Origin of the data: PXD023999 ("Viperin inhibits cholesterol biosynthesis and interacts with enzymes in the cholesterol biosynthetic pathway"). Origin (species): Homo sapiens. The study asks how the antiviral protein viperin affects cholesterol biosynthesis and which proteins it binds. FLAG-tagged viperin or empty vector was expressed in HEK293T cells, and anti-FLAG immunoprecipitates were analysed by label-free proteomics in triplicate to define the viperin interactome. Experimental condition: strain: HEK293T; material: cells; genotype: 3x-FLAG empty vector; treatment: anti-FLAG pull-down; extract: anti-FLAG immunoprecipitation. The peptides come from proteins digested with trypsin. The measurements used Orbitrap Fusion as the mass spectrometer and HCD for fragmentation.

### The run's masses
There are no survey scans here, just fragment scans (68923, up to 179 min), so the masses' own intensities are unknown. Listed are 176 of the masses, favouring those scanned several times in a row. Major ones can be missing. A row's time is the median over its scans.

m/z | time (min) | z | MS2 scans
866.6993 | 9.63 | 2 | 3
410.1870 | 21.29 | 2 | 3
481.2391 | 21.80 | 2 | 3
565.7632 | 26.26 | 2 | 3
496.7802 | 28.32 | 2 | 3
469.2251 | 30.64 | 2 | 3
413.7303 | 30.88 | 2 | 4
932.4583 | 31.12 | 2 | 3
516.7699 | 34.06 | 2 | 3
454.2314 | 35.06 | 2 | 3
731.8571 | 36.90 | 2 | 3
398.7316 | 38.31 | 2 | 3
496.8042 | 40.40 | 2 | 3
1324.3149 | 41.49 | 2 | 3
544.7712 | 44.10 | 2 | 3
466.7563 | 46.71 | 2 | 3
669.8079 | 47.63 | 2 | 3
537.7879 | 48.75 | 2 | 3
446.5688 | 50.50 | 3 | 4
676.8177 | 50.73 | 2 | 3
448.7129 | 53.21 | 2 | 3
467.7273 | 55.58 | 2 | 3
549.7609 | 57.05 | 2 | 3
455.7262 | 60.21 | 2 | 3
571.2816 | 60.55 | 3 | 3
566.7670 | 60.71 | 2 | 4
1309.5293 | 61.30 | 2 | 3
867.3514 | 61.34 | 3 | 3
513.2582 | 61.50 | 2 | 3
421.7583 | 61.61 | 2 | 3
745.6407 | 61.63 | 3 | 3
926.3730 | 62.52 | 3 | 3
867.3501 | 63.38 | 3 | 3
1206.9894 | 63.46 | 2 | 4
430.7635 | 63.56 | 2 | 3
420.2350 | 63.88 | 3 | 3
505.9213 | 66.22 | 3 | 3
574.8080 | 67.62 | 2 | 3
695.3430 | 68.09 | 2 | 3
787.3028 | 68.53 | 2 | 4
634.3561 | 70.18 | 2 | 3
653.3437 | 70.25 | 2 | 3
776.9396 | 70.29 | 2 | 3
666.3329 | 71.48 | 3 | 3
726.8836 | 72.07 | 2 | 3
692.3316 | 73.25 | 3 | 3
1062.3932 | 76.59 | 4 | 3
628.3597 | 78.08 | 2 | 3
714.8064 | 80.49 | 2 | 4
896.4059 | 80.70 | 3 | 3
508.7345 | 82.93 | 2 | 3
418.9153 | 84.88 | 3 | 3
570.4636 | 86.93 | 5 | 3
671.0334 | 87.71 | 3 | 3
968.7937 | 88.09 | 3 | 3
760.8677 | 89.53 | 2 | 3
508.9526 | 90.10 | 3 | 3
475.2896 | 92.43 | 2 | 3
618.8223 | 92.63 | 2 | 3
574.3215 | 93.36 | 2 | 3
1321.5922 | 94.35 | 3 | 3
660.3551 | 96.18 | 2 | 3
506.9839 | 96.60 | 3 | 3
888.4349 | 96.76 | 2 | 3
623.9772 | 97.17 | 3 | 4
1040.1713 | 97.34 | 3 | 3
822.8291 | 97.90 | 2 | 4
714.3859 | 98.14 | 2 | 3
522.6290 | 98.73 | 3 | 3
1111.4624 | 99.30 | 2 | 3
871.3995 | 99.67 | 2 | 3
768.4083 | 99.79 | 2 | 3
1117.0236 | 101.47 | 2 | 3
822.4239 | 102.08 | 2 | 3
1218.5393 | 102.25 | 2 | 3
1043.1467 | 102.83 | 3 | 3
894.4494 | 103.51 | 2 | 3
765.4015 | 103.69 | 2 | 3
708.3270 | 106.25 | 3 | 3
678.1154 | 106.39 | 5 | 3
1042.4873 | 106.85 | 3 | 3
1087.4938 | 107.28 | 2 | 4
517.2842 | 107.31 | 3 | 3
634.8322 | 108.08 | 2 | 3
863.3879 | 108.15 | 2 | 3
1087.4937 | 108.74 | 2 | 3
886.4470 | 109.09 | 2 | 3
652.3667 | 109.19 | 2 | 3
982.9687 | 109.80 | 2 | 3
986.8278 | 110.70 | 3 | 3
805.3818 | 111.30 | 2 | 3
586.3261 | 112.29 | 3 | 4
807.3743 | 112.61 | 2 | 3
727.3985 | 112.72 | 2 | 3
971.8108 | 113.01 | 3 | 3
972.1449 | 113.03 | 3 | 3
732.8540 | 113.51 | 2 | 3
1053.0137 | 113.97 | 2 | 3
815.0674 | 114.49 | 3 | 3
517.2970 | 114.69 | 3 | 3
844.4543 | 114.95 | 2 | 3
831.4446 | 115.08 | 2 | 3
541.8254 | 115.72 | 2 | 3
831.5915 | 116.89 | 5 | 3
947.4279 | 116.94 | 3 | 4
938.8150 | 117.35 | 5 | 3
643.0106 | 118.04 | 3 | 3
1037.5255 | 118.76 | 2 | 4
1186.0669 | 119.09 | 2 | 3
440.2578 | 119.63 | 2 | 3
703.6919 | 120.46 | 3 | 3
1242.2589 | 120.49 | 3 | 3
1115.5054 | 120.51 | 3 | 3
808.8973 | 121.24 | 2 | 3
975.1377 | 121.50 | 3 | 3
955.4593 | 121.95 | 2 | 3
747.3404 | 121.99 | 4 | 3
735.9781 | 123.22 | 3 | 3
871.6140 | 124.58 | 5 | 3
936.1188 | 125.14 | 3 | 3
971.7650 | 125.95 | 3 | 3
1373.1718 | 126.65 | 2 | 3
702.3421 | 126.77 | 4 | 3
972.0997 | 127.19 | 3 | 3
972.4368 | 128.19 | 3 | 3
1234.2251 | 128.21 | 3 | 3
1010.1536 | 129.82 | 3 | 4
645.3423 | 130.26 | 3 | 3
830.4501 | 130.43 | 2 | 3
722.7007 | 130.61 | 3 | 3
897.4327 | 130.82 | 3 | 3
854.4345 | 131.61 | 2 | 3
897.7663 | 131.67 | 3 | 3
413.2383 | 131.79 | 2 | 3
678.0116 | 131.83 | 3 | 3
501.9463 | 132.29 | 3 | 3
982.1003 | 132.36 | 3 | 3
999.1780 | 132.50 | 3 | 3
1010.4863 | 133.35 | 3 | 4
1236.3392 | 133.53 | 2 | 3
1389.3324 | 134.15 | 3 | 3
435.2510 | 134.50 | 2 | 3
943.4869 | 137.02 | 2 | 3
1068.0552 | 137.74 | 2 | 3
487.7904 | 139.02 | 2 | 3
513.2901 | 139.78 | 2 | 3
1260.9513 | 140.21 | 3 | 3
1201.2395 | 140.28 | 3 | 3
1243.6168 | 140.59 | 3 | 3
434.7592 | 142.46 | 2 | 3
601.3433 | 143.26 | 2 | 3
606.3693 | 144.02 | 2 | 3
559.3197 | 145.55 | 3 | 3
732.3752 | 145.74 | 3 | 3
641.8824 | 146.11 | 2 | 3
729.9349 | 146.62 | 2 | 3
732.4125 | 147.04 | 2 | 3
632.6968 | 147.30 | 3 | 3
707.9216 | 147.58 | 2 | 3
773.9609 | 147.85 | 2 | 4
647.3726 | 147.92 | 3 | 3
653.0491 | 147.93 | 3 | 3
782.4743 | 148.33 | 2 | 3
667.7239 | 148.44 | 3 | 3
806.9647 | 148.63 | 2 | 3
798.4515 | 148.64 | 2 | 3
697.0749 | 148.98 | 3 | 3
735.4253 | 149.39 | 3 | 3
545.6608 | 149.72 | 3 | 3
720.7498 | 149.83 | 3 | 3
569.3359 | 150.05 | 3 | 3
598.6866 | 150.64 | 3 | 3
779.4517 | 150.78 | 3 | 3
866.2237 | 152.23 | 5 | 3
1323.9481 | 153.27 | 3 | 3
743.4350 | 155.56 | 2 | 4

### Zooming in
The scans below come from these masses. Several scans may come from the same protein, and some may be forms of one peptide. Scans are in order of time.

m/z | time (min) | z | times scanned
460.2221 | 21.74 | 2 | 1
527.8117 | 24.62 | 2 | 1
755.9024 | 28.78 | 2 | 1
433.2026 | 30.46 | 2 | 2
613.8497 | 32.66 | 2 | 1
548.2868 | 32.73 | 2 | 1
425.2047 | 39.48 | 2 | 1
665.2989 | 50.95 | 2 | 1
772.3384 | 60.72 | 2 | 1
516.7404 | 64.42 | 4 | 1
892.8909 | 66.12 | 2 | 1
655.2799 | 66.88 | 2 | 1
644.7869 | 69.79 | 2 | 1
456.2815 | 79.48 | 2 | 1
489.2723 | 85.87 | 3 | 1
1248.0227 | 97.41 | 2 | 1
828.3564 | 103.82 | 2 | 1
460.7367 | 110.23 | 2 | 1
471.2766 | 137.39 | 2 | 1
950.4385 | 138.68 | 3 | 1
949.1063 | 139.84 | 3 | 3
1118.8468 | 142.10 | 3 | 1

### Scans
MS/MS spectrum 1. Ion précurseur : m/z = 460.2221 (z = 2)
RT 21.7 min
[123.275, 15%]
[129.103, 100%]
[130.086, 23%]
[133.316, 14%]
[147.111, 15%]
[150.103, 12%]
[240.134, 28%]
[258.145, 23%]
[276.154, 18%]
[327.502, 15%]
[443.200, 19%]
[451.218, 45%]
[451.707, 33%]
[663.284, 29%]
Top candidate: KQEEEEK [near certain]
Peaks accounted for:
- 129.103: y1-H2O+
- 451.218: prec-H2O++
- 451.707: prec-NH3++
- 663.284: y5+
- 240.134: b2-NH3+
- 130.086: y1-NH3+
- 258.145: y2-H2O+
- 276.154: y2+
- 147.111: y1+

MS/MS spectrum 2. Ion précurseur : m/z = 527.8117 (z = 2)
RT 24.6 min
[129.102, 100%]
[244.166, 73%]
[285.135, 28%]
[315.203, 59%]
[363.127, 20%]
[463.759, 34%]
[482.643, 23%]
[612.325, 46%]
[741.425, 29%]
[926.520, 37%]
Top candidate: KFQAHKPAK [very likely]
Peaks accounted for:
- 129.102: y1-H2O+
- 315.203: y3+
- 612.325: b5+
- 926.520: y8+
- 463.759: y8++

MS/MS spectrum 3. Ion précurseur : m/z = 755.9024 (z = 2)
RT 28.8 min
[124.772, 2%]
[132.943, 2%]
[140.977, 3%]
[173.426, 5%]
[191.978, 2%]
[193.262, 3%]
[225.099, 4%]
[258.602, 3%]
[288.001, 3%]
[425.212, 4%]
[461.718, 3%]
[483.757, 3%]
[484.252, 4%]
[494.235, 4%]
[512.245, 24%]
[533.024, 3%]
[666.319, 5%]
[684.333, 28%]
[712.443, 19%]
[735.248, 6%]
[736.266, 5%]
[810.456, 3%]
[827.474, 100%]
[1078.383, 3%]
Top candidate: unassigned

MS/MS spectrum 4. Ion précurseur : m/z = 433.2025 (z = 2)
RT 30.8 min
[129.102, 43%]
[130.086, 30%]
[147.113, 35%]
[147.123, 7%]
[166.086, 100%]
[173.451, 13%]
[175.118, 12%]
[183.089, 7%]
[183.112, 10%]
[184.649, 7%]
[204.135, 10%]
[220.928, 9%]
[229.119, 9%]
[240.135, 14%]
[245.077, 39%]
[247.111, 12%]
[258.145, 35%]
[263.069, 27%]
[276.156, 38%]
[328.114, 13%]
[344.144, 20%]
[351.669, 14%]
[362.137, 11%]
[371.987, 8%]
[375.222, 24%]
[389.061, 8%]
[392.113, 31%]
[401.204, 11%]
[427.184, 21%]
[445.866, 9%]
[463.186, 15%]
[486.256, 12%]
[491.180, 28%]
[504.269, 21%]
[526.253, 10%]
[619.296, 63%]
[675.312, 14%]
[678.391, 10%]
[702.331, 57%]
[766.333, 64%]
Top candidate: VM[Oxidation]DEVEK [near certain]
Peaks accounted for:
- 766.333: y6+
- 619.296: y5+
- 702.331: y6-CH4SO+
- 129.102: y1-H2O+
- 245.077: DE internal
- 276.156: y2+
- 147.113: y1+
- 258.145: y2-H2O+
- 392.113: M[Oxidation]DE internal
- 130.086: y1-NH3+
- 491.180: b4+
- 263.069: M[Oxidation]D internal
- 375.222: y3+
- 504.269: y4+
- 427.184: b4-CH4SO+
- 344.144: DEV internal
- 463.186: a4+
- 247.111: b2+
- 486.256: y4-H2O+
- 362.137: b3+
- 401.204: prec-CH4SO++
- 526.253: b5-CH4SO+
- 183.112: b2-CH4SO+
- 229.119: EV internal

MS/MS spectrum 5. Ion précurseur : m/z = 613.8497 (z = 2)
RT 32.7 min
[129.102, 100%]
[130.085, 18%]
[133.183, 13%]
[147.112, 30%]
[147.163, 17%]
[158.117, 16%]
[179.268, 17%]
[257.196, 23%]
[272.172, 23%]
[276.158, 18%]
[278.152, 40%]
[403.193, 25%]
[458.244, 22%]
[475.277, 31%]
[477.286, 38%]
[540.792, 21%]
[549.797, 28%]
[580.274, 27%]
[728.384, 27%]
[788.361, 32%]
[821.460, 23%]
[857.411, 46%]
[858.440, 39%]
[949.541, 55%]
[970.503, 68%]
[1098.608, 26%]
Top candidate: KKIEHDVVMK [near certain]
Peaks accounted for:
- 129.102: y1-H2O+
- 970.503: y8+
- 949.541: b8+
- 857.411: y7+
- 278.152: y2+
- 475.277: b8++
- 147.112: y1+
- 549.797: y9++
- 728.384: y6+
- 1098.608: y9+
- 257.196: b2+
- 540.792: b9++
- 130.085: y1-NH3+

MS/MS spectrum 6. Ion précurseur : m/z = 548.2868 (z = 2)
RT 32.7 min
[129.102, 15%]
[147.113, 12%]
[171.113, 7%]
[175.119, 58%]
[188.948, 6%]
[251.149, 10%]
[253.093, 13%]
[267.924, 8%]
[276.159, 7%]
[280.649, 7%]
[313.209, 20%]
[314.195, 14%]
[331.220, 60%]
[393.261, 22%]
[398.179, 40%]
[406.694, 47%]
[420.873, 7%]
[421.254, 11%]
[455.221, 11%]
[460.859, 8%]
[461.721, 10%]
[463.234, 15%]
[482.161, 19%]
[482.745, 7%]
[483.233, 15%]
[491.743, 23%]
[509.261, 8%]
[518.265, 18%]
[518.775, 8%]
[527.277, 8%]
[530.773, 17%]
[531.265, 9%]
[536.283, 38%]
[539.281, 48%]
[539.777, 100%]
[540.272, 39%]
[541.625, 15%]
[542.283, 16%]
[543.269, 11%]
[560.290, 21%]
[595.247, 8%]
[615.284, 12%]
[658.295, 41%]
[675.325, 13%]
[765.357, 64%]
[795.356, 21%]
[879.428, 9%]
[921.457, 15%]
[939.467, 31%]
Top candidate: LGLHDNDRR [near certain]
Peaks accounted for:
- 539.777: prec-NH3++
- 765.357: b7+
- 331.220: y2+
- 175.119: y1+
- 539.281: prec-H2O++
- 406.694: y6++
- 658.295: y5-NH3+
- 398.179: y6-NH3++
- 536.283: b5+
- 491.743: y8++
- 393.261: a4+
- 560.290: y4+
- 795.356: y6-NH3+
- 313.209: y2-H2O+
- 482.161: HDND internal
- 542.283: y4-H2O+
- 921.457: b8+
- 463.234: y7++
- 483.233: y8-NH3++
- 314.195: y2-NH3+
- 253.093: HD internal
- 543.269: y4-NH3+
- 421.254: b4+
- 251.149: LH internal
- 280.649: y4++
- 171.113: b2+

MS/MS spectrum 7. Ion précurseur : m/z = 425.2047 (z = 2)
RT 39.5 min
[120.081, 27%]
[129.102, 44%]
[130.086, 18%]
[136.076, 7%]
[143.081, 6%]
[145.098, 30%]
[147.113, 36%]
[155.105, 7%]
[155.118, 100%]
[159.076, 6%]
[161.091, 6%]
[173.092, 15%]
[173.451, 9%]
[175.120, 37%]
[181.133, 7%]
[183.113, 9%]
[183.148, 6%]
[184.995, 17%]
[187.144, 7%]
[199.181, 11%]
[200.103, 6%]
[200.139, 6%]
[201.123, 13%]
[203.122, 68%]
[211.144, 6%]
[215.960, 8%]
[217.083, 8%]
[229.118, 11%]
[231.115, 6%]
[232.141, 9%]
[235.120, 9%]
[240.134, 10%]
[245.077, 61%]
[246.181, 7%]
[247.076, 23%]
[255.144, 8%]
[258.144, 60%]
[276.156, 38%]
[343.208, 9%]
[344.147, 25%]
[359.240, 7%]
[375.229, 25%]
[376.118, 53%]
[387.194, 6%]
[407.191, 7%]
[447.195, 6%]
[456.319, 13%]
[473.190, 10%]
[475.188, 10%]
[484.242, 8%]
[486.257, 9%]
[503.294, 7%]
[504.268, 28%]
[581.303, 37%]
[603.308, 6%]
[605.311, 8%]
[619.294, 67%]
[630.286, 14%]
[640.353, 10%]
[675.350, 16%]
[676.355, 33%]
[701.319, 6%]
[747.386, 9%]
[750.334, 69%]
Relative to scan 4, this peptide measures about 16.00 Da lighter. Shared peaks include scan 4's y1+, y2+, y3+, y4+ and y5+. Moved by the same mass: scan 4's b2+ to 231.115, b4+ to 475.188, y6+ to 750.334.
Top candidate: VMDEVEK [near certain]
Peaks accounted for:
- 750.334: y6+
- 203.122: a2+
- 619.294: y5+
- 258.144: y2-H2O+
- 376.118: MDE internal
- 129.102: y1-H2O+
- 276.156: y2+
- 147.113: y1+
- 504.268: y4+
- 375.229: y3+
- 344.147: DEV internal
- 130.086: y1-NH3+
- 475.188: b4+
- 473.190: DEVE internal
- 486.257: y4-H2O+
- 447.195: a4+
- 231.115: b2+

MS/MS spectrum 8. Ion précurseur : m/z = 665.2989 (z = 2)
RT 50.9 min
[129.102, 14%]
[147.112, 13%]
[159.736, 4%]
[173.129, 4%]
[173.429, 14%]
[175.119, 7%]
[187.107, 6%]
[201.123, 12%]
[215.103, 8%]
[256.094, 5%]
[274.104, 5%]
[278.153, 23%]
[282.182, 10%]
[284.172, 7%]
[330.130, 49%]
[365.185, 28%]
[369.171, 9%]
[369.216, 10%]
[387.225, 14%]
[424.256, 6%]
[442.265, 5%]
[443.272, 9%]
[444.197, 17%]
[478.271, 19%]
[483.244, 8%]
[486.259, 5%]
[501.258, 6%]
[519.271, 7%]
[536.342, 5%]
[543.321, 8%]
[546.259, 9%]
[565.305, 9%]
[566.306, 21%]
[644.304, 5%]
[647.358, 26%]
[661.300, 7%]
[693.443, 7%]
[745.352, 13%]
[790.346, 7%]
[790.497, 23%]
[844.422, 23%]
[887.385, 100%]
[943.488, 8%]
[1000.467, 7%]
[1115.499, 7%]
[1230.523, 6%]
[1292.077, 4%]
Top candidate: VDDLPEDNQER [near certain]
Peaks accounted for:
- 887.385: y7+
- 330.130: b3+
- 444.197: y7++
- 546.259: y4+
- 215.103: b2+
- 175.119: y1+
- 1000.467: y8+
- 1115.499: y9+
- 1230.523: y10+
- 187.107: a2+

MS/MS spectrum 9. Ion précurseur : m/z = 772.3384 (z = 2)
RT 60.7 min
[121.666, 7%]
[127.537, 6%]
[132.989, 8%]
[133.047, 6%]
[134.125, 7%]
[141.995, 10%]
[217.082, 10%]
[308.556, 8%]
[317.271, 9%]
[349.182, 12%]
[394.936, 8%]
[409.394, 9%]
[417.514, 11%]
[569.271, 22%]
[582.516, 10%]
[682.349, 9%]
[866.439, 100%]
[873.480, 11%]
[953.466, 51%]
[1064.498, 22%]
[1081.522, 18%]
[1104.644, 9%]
Top candidate: MDSEQSPSIGYSSR [very likely]
Peaks accounted for:
- 866.439: y8+
- 953.466: y9+
- 1064.498: y10-NH3+
- 569.271: y5+
- 1081.522: y10+
- 349.182: y3+
- 217.082: SE internal
- 682.349: y6+

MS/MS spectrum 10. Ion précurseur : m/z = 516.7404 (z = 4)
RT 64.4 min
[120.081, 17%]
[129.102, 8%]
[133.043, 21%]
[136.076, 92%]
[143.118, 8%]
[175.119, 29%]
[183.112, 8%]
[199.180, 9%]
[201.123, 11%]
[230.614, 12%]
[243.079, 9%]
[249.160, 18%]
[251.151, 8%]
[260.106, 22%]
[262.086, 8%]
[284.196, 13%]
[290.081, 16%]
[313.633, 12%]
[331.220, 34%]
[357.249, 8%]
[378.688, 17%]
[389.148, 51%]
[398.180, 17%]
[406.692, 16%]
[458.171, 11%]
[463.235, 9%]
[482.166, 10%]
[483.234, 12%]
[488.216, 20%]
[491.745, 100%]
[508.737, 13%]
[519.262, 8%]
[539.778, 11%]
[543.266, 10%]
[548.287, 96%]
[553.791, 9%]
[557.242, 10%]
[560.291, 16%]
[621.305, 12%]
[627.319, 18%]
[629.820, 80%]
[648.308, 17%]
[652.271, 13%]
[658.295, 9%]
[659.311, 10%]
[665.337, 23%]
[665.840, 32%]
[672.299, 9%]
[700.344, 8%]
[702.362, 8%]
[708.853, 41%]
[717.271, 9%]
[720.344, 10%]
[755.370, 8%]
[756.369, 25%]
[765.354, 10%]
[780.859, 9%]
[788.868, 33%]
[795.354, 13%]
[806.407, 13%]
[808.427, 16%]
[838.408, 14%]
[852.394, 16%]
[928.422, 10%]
Against scan 6, this peptide measures about 968.37 Da heavier. The peaks in common include scan 6's y1+, y2+, y4+, y6++, y7++ and y8++.
Top candidate: VC[Carbamidomethyl]EVC[Carbamidomethyl]SAYLGLHDNDRR [near certain]
Peaks accounted for:
- 491.745: y8++
- 548.287: y9++
- 136.076: imm Y
- 629.820: y10++
- 389.148: b3+
- 708.853: y12++
- 331.220: y2+
- 788.868: y13++
- 665.840: y11++ 13C
- 175.119: y1+
- 665.337: y11++
- 260.106: b2+
- 133.043: imm C(cam)
- 488.216: b4+
- 398.180: y6-NH3++
- 406.692: y6++
- 560.291: y4+
- 290.081: C[Carbamidomethyl]E internal
- 838.408: y14++
- 795.354: y6-NH3+
- 284.196: LGL internal
- 483.234: y8-NH3++
- 621.305: y10-NH3++
- 539.778: y9-NH3++
- 482.166: HDND internal
- 543.266: y4-NH3+
- 717.271: b6-H2O+
- 463.235: y7++
- 658.295: y5-NH3+
- 700.344: y12-NH3++
- 262.086: C[Carbamidomethyl]E-CO internal
- 251.151: LH internal

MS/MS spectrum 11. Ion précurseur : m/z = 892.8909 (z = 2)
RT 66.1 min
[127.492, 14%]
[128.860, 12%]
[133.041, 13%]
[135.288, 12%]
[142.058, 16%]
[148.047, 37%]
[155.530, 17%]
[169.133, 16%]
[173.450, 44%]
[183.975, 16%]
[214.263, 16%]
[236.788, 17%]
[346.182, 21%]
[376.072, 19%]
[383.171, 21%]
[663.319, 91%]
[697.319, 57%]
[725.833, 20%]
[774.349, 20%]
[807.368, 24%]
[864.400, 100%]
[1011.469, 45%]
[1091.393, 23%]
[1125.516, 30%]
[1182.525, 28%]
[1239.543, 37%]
Top candidate: GYGGGPGGGNFGGSPGYGGGR [near certain]
Peaks accounted for:
- 864.400: y10+
- 663.319: y7+
- 697.319: y16++
- 1011.469: y11+
- 1239.543: y14+
- 1125.516: y12+
- 1182.525: y13+
- 807.368: y9+
- 346.182: y4+
- 725.833: y17++
- 774.349: y19-NH3++

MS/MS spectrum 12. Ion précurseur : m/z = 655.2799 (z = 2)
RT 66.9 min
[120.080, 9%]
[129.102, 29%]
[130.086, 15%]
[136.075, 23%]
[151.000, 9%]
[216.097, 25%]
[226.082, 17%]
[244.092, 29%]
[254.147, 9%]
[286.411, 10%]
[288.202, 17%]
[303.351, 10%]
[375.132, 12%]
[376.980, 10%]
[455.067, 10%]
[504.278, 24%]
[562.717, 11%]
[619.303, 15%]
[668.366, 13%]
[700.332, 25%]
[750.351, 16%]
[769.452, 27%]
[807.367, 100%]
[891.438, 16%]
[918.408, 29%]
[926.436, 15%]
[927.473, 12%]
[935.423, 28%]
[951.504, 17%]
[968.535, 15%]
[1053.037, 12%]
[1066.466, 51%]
Top candidate: NEMQGMDSELR [near certain]
Peaks accounted for:
- 807.367: y7+
- 1066.466: y9+
- 918.408: y8-NH3+
- 244.092: b2+
- 935.423: y8+
- 216.097: a2+
- 504.278: y4+
- 288.202: y2+
- 226.082: b2-H2O+
- 750.351: y6+
- 619.303: y5+
- 375.132: b3+

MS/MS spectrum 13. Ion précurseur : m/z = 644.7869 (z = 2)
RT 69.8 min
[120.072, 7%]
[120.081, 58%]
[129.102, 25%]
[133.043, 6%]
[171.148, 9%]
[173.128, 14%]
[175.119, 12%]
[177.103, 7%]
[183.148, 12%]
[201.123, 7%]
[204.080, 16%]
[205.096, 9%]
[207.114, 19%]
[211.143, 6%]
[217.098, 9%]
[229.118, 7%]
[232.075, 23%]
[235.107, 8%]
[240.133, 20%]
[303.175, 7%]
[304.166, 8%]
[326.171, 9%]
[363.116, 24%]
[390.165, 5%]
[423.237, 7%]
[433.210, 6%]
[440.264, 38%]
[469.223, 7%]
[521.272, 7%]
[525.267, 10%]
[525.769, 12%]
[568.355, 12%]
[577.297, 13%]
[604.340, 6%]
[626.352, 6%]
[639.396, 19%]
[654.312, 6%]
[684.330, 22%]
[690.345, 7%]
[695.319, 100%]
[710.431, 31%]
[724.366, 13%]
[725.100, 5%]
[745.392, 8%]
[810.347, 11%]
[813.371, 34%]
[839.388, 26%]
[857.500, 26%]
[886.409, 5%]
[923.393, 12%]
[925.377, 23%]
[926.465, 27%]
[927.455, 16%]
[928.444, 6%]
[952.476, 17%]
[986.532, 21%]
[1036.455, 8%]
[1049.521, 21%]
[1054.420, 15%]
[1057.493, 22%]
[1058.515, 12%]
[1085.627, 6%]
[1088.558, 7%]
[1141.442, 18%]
Top candidate: C[Carbamidomethyl]AMLEYTTGSR [near certain]
Peaks accounted for:
- 813.371: y7+
- 926.465: y8+
- 363.116: b3+
- 232.075: b2+
- 1057.493: y9+
- 684.330: y6+
- 204.080: a2+
- 175.119: y1+
- 521.272: y5+
- 133.043: a1+
Apparently also in the isolation window: FSEDDPEYMR, 2+, precursor 644.76. Ions: b2+ 235.107, y3+ 469.223, y5+ 695.319, y6+ 810.347, y7+ 925.377, y8+ 1054.420, y9+ 1141.442

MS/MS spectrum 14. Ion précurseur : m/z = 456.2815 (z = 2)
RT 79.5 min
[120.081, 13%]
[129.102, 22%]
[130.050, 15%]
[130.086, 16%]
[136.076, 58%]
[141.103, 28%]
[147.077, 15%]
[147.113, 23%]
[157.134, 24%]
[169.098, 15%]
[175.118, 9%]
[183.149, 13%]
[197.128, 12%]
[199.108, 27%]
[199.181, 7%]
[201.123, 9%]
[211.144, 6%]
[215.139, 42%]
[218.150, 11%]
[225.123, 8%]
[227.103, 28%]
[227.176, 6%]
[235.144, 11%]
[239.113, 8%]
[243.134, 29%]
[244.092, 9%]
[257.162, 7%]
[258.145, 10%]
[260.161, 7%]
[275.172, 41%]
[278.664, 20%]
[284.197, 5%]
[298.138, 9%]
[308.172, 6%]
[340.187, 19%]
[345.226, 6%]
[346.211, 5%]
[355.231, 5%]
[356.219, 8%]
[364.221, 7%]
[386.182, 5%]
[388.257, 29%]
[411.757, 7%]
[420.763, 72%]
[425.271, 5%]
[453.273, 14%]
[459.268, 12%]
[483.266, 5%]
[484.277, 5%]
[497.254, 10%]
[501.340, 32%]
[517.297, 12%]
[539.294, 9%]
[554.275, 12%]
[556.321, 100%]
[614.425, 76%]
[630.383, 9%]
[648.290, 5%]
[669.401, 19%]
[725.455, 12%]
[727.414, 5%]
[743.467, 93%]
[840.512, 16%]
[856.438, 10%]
Top candidate: APELLLGAK [near certain]
Peaks accounted for:
- 743.467: y7+
- 614.425: y6+
- 420.763: y8++
- 215.139: EL-CO internal
- 275.172: y3+
- 501.340: y5+
- 388.257: y4+
- 243.134: EL internal
- 227.103: PE internal
- 141.103: a2+
- 199.108: PE-CO internal
- 147.113: y1+
- 129.102: y1-H2O+
- 340.187: PEL internal
- 130.086: y1-NH3+
- 840.512: y8+
- 169.098: b2+
- 453.273: PELL internal
- 725.455: y7-H2O+
- 218.150: y2+
- 258.145: y3-NH3+
- 201.123: y2-NH3+
- 298.138: b3+
- 225.123: EL-H2O internal
- 356.219: ELL internal
- 257.162: y3-H2O+
- 411.757: y8-H2O++
- 199.181: LL-CO internal
- 227.176: LL internal
- 355.231: LLGA internal
- 284.197: LLG internal

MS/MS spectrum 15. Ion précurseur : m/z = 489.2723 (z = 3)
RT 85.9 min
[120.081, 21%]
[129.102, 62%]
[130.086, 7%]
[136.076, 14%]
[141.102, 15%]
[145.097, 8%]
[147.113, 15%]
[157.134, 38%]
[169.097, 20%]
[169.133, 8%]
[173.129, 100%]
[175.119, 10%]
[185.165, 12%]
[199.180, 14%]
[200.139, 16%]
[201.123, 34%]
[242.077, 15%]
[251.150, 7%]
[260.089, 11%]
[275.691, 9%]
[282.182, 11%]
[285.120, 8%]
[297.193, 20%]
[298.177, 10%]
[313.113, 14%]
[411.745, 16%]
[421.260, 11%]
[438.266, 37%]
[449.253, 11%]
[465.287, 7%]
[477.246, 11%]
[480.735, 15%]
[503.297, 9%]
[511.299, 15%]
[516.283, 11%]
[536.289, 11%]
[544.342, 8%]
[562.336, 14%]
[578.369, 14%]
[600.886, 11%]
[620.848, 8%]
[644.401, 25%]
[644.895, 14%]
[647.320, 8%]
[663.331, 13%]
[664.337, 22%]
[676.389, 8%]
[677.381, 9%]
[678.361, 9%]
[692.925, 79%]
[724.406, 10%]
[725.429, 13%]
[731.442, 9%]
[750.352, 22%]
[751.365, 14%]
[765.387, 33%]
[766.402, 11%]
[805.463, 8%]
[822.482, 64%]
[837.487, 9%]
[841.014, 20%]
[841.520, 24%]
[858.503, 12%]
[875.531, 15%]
Top candidate: SLLGDSAPTLHLNK [very likely]
Peaks accounted for:
- 173.129: a2+
- 822.482: y7+
- 129.102: y1-H2O+
- 201.123: b2+
- 411.745: y7++
- 242.077: GDS-H2O internal
- 511.299: y4+
- 147.113: y1+
- 562.336: PTLHL internal
- 725.429: y6+
- 449.253: PTLH internal
- 260.089: GDS internal
- 805.463: y7-NH3+
- 130.086: y1-NH3+

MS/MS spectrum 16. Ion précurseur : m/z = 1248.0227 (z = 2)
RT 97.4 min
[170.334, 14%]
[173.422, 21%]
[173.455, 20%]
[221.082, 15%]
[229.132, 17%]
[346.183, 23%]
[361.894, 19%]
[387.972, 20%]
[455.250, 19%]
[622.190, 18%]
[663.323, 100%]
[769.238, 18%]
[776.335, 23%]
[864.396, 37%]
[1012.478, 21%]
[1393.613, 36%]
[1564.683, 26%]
Against scan 11, the neutral mass is about 710.26 Da heavier. Shared peaks include scan 11's y4+, y7+ and y10+.
Top candidate: GFGDGYNGYGGGPGGGNFGGSPGYGGGR [toss-up]
Peaks accounted for:
- 663.323: y7+
- 864.396: y10+
- 1393.613: y16+
- 1564.683: y19+
- 346.183: y4+

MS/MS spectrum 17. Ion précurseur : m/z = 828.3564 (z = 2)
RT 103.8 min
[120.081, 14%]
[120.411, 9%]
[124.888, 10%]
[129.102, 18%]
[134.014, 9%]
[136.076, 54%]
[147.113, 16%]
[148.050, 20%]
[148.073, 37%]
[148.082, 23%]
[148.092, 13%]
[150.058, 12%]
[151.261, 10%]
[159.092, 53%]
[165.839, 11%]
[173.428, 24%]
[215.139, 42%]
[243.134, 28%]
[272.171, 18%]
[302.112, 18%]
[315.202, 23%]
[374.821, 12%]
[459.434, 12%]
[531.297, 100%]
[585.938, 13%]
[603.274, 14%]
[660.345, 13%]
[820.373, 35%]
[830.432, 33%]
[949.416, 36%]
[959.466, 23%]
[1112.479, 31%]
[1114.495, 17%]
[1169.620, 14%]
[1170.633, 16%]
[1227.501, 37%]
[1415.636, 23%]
Top candidate: IEWDYEC[Carbamidomethyl]EPGMVK [near certain]
Peaks accounted for:
- 531.297: y5+
- 136.076: imm Y
- 159.092: imm W
- 215.139: a2+
- 1227.501: y10+
- 949.416: y8+
- 820.373: y7+
- 1112.479: y9+
- 243.134: b2+
- 302.112: WD internal
- 129.102: y1-H2O+
- 147.113: y1+
- 660.345: y6+

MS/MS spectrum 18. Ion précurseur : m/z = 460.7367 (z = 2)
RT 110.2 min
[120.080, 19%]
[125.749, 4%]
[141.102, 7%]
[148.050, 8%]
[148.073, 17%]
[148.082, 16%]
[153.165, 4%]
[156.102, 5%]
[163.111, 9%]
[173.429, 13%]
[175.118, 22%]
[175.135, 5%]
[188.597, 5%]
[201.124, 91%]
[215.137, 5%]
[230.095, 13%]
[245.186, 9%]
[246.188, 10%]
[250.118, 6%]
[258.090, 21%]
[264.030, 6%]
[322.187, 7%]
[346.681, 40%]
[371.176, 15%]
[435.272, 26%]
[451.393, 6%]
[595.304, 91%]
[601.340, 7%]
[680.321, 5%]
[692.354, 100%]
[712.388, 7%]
Top candidate: DIPC[Carbamidomethyl]IFR [near certain]
Peaks accounted for:
- 692.354: y5+
- 595.304: y4+
- 201.124: a2+
- 346.681: y5++
- 435.272: y3+
- 175.118: y1+
- 258.090: PC[Carbamidomethyl] internal
- 120.080: imm F
- 371.176: IPC[Carbamidomethyl] internal
- 230.095: PC[Carbamidomethyl]-CO internal
- 322.187: y2+

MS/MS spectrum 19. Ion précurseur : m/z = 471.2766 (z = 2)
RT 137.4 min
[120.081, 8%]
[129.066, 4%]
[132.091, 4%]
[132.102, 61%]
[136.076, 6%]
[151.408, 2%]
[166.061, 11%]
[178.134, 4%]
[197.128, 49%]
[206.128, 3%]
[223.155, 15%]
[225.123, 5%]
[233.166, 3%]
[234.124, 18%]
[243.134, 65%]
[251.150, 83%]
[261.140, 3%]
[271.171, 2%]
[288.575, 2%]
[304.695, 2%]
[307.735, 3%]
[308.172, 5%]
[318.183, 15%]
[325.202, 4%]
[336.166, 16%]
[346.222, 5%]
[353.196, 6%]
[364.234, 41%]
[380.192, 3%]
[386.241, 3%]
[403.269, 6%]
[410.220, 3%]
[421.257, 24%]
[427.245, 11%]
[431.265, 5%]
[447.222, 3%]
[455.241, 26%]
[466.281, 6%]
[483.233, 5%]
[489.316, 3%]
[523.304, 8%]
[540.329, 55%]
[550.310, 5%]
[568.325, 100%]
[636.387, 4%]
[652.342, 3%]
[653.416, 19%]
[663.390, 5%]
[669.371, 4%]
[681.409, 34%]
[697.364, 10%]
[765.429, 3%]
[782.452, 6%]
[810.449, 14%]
Top candidate: LHLGFIEI [near certain]
Peaks accounted for:
- 568.325: b5+
- 251.150: b2+
- 243.134: y2-H2O+
- 132.102: y1+
- 540.329: a5+
- 364.234: b3+
- 681.409: b6+
- 455.241: HLGF internal
- 421.257: b4+
- 653.416: a6+
- 318.183: LGF internal
- 223.155: a2+
- 810.449: b7+
- 120.081: imm F
- 782.452: a7+
- 308.172: HLG internal
- 431.265: LGFI internal
- 346.222: b3-H2O+
- 550.310: b5-H2O+
- 447.222: GFIE internal

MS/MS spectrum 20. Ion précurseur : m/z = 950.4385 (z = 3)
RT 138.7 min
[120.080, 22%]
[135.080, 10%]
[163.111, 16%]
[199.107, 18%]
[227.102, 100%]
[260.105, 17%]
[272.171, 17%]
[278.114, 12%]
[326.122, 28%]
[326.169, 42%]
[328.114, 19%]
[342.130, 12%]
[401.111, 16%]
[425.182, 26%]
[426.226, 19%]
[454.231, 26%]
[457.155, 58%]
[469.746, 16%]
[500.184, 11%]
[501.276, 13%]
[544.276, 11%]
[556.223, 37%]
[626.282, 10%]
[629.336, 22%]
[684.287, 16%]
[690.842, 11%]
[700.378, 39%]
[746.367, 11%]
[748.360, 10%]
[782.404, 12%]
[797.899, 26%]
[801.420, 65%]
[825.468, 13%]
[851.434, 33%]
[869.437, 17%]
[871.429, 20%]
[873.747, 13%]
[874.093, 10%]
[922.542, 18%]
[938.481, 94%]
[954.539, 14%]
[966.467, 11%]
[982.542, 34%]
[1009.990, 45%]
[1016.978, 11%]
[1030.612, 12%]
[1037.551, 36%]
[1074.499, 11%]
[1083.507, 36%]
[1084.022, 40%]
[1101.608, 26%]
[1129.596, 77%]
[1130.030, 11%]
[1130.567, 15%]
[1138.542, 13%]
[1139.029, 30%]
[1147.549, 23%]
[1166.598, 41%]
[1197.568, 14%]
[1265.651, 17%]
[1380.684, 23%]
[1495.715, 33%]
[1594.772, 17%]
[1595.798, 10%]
Top candidate: DDPEVQFSW[Trp->Kynurenin]FVDDVEVHTAQTQPR [very likely]
Peaks accounted for:
- 227.102: PE internal
- 938.481: y8+
- 801.420: y7+
- 457.155: b4+
- 1009.990: y17++
- 326.169: PEV internal
- 1166.598: y10+
- 700.378: y6+
- 556.223: b5+
- 1037.551: y9+
- 1083.507: y18++
- 1495.715: y13+
- 1139.029: y19-NH3++
- 797.899: y14++
- 425.182: FSW[Trp->Kynurenin] internal
- 454.231: PEVQ internal
- 1380.684: y12+
- 1147.549: y19++
- 120.080: imm F
- 629.336: y5+
- 871.429: y15++
- 328.114: b3+
- 199.107: PE-CO internal
- 260.105: SW[Trp->Kynurenin]-H2O internal
- 1594.772: y14+
- 1265.651: y11+
- 272.171: y2+
- 684.287: b6+
- 469.746: y8++
- 1138.542: y19-H2O++
- 501.276: y4+
- 278.114: SW[Trp->Kynurenin] internal
- 342.130: DPE internal
- 690.842: y12++
- 1074.499: y18-H2O++
- 966.467: y16++
- 748.360: y13++

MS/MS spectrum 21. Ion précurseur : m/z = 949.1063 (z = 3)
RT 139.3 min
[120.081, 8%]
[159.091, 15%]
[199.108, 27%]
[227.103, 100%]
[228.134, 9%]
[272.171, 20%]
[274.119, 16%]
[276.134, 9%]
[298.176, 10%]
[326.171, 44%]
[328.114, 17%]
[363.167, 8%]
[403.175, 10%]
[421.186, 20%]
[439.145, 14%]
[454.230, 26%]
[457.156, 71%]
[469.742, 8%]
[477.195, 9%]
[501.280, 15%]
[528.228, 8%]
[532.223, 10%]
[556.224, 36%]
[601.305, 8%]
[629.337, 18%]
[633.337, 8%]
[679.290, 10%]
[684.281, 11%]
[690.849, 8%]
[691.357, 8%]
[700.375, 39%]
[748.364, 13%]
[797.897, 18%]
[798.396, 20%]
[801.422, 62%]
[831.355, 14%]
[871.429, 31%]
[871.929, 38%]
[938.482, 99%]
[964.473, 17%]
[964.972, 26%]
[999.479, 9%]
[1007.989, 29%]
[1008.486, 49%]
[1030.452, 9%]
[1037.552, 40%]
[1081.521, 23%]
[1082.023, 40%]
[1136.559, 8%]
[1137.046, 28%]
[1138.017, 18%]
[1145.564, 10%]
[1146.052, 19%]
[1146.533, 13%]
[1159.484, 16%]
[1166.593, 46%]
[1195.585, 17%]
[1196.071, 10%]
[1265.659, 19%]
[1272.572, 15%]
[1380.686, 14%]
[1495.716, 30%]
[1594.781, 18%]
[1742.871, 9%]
Relative to scan 20, the neutral mass is about 4.00 Da lighter. Shared peaks include scan 20's y11+, y12+, y12++, y13+, y13++, y14+, y14++ and y15++. Moved by the same mass, divided by the ion's charge: scan 20's y16++ to 964.473, y17++ to 1007.989, y18++ to 1081.521, y19++ to 1145.564.
Top candidate: DDPEVQFSWFVDDVEVHTAQTQPR [near certain]
Peaks accounted for:
- 227.103: PE internal
- 938.482: y8+
- 457.156: b4+
- 801.422: y7+
- 1008.486: y17++ 13C
- 1166.593: y10+
- 326.171: PEV internal
- 1082.023: y18++ 13C
- 1037.552: y9+
- 700.375: y6+
- 871.929: y15++ 13C
- 556.224: b5+
- 871.429: y15++
- 1495.716: y13+
- 1007.989: y17++
- 1137.046: y19-NH3++
- 199.108: PE-CO internal
- 454.230: PEVQ internal
- 964.972: y16++ 13C
- 1081.521: y18++
- 421.186: FSW internal
- 798.396: y14++ 13C
- 272.171: y2+
- 1265.659: y11+
- 797.897: y14++
- 629.337: y5+
- 1594.781: y14+
- 328.114: b3+
- 964.473: y16++
- 274.119: SW internal
- 501.280: y4+
- 159.091: imm W
- 1380.686: y12+
- 439.145: b4-H2O+
- 831.355: b7+
- 748.364: y13++
- 684.281: b6+
- 1145.564: y19++
- 403.175: FSW-H2O internal
- 228.134: VQ internal
- 477.195: FVDD internal
- 999.479: y17-NH3++
- 276.134: QF internal
- 363.167: QFS internal
- 633.337: y11++
- 469.742: y8++
- 120.081: imm F
- 690.849: y12++
- 528.228: a5+

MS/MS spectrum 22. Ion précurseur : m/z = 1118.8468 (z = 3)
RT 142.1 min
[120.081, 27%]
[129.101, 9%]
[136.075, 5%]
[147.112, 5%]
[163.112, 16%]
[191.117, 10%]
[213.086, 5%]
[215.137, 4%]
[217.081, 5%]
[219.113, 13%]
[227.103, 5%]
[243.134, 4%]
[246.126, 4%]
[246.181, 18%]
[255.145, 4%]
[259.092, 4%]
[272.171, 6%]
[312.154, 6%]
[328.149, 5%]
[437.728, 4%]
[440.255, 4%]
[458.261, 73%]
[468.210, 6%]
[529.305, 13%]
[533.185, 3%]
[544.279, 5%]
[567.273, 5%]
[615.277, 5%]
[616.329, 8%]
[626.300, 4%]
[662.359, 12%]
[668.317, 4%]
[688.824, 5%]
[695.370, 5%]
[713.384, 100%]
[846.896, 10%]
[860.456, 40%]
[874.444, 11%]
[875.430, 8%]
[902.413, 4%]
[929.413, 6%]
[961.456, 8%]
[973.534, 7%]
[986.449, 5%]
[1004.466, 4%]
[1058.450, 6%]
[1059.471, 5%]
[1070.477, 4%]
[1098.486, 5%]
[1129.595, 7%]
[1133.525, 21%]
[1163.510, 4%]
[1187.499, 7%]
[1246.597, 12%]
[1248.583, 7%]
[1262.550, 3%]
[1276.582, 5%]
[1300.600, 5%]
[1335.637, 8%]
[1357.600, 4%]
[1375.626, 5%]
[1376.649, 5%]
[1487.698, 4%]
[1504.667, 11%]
Top candidate: no confident match

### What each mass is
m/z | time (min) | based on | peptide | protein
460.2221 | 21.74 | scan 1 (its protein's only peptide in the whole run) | KQEEEEK | MYO10 (rests on one peptide)
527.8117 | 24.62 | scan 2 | KFQAHKPAK | C19orf53
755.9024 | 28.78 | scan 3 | unknown | -
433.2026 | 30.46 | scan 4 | VM[Oxidation]DEVEK | LUC7L2
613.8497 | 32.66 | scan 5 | KKIEHDVVMK | C19orf53
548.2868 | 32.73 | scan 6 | LGLHDNDRR | LUC7L2 (or a close relative)
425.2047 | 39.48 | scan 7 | VMDEVEK | LUC7L2
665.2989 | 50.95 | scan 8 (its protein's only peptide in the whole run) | VDDLPEDNQER | DSCC1 (rests on one peptide)
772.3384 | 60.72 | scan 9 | MDSEQSPSIGYSSR | DICER1
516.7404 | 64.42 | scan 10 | VC[Carbamidomethyl]EVC[Carbamidomethyl]SAYLGLHDNDRR | LUC7L2 (or a close relative)
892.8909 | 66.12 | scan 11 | GYGGGPGGGNFGGSPGYGGGR | HNRNPA2B1
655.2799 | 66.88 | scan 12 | NEMQGMDSELR | DICER1
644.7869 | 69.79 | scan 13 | C[Carbamidomethyl]AMLEYTTGSR | GTF3C1
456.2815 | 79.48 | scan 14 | APELLLGAK | CDK11A (or a close relative)
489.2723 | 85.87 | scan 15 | SLLGDSAPTLHLNK | AGFG1
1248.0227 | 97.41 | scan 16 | GFGDGYNGYGGGPGGGNFGGSPGYGGGR (uncertain) | HNRNPA2B1, if the peptide is right
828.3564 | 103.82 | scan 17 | IEWDYEC[Carbamidomethyl]EPGMVK | SPC24
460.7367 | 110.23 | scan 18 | DIPC[Carbamidomethyl]IFR | CDC42BPA (or a close relative)
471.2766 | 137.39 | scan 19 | LHLGFIEI | LUC7L2
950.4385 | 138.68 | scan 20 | DDPEVQFSW[Trp->Kynurenin]FVDDVEVHTAQTQPR | -
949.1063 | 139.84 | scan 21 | DDPEVQFSWFVDDVEVHTAQTQPR | -
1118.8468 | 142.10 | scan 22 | unknown | -

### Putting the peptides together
- Scans 2 and 5: 2 peptides of Leydig cell tumor 10 kDa protein homolog (C19orf53, Q9UNZ5). These scans cover residues 7-15 and 59-68 of its 99 residues.
- Scans 4, 6, 7, 10 and 19: 4 peptides of Putative RNA-binding protein Luc7-like 2 (LUC7L2, Q9Y383). These scans cover residues 155-161, 189-205 and 214-221 of its 392 residues. 2 of the peptides could also come from a close relative.
- Scans 9 and 12: 2 peptides of Endoribonuclease Dicer (DICER1, Q9UPY3). These scans cover residues 1275-1288 and 1780-1790 of its 1922 residues.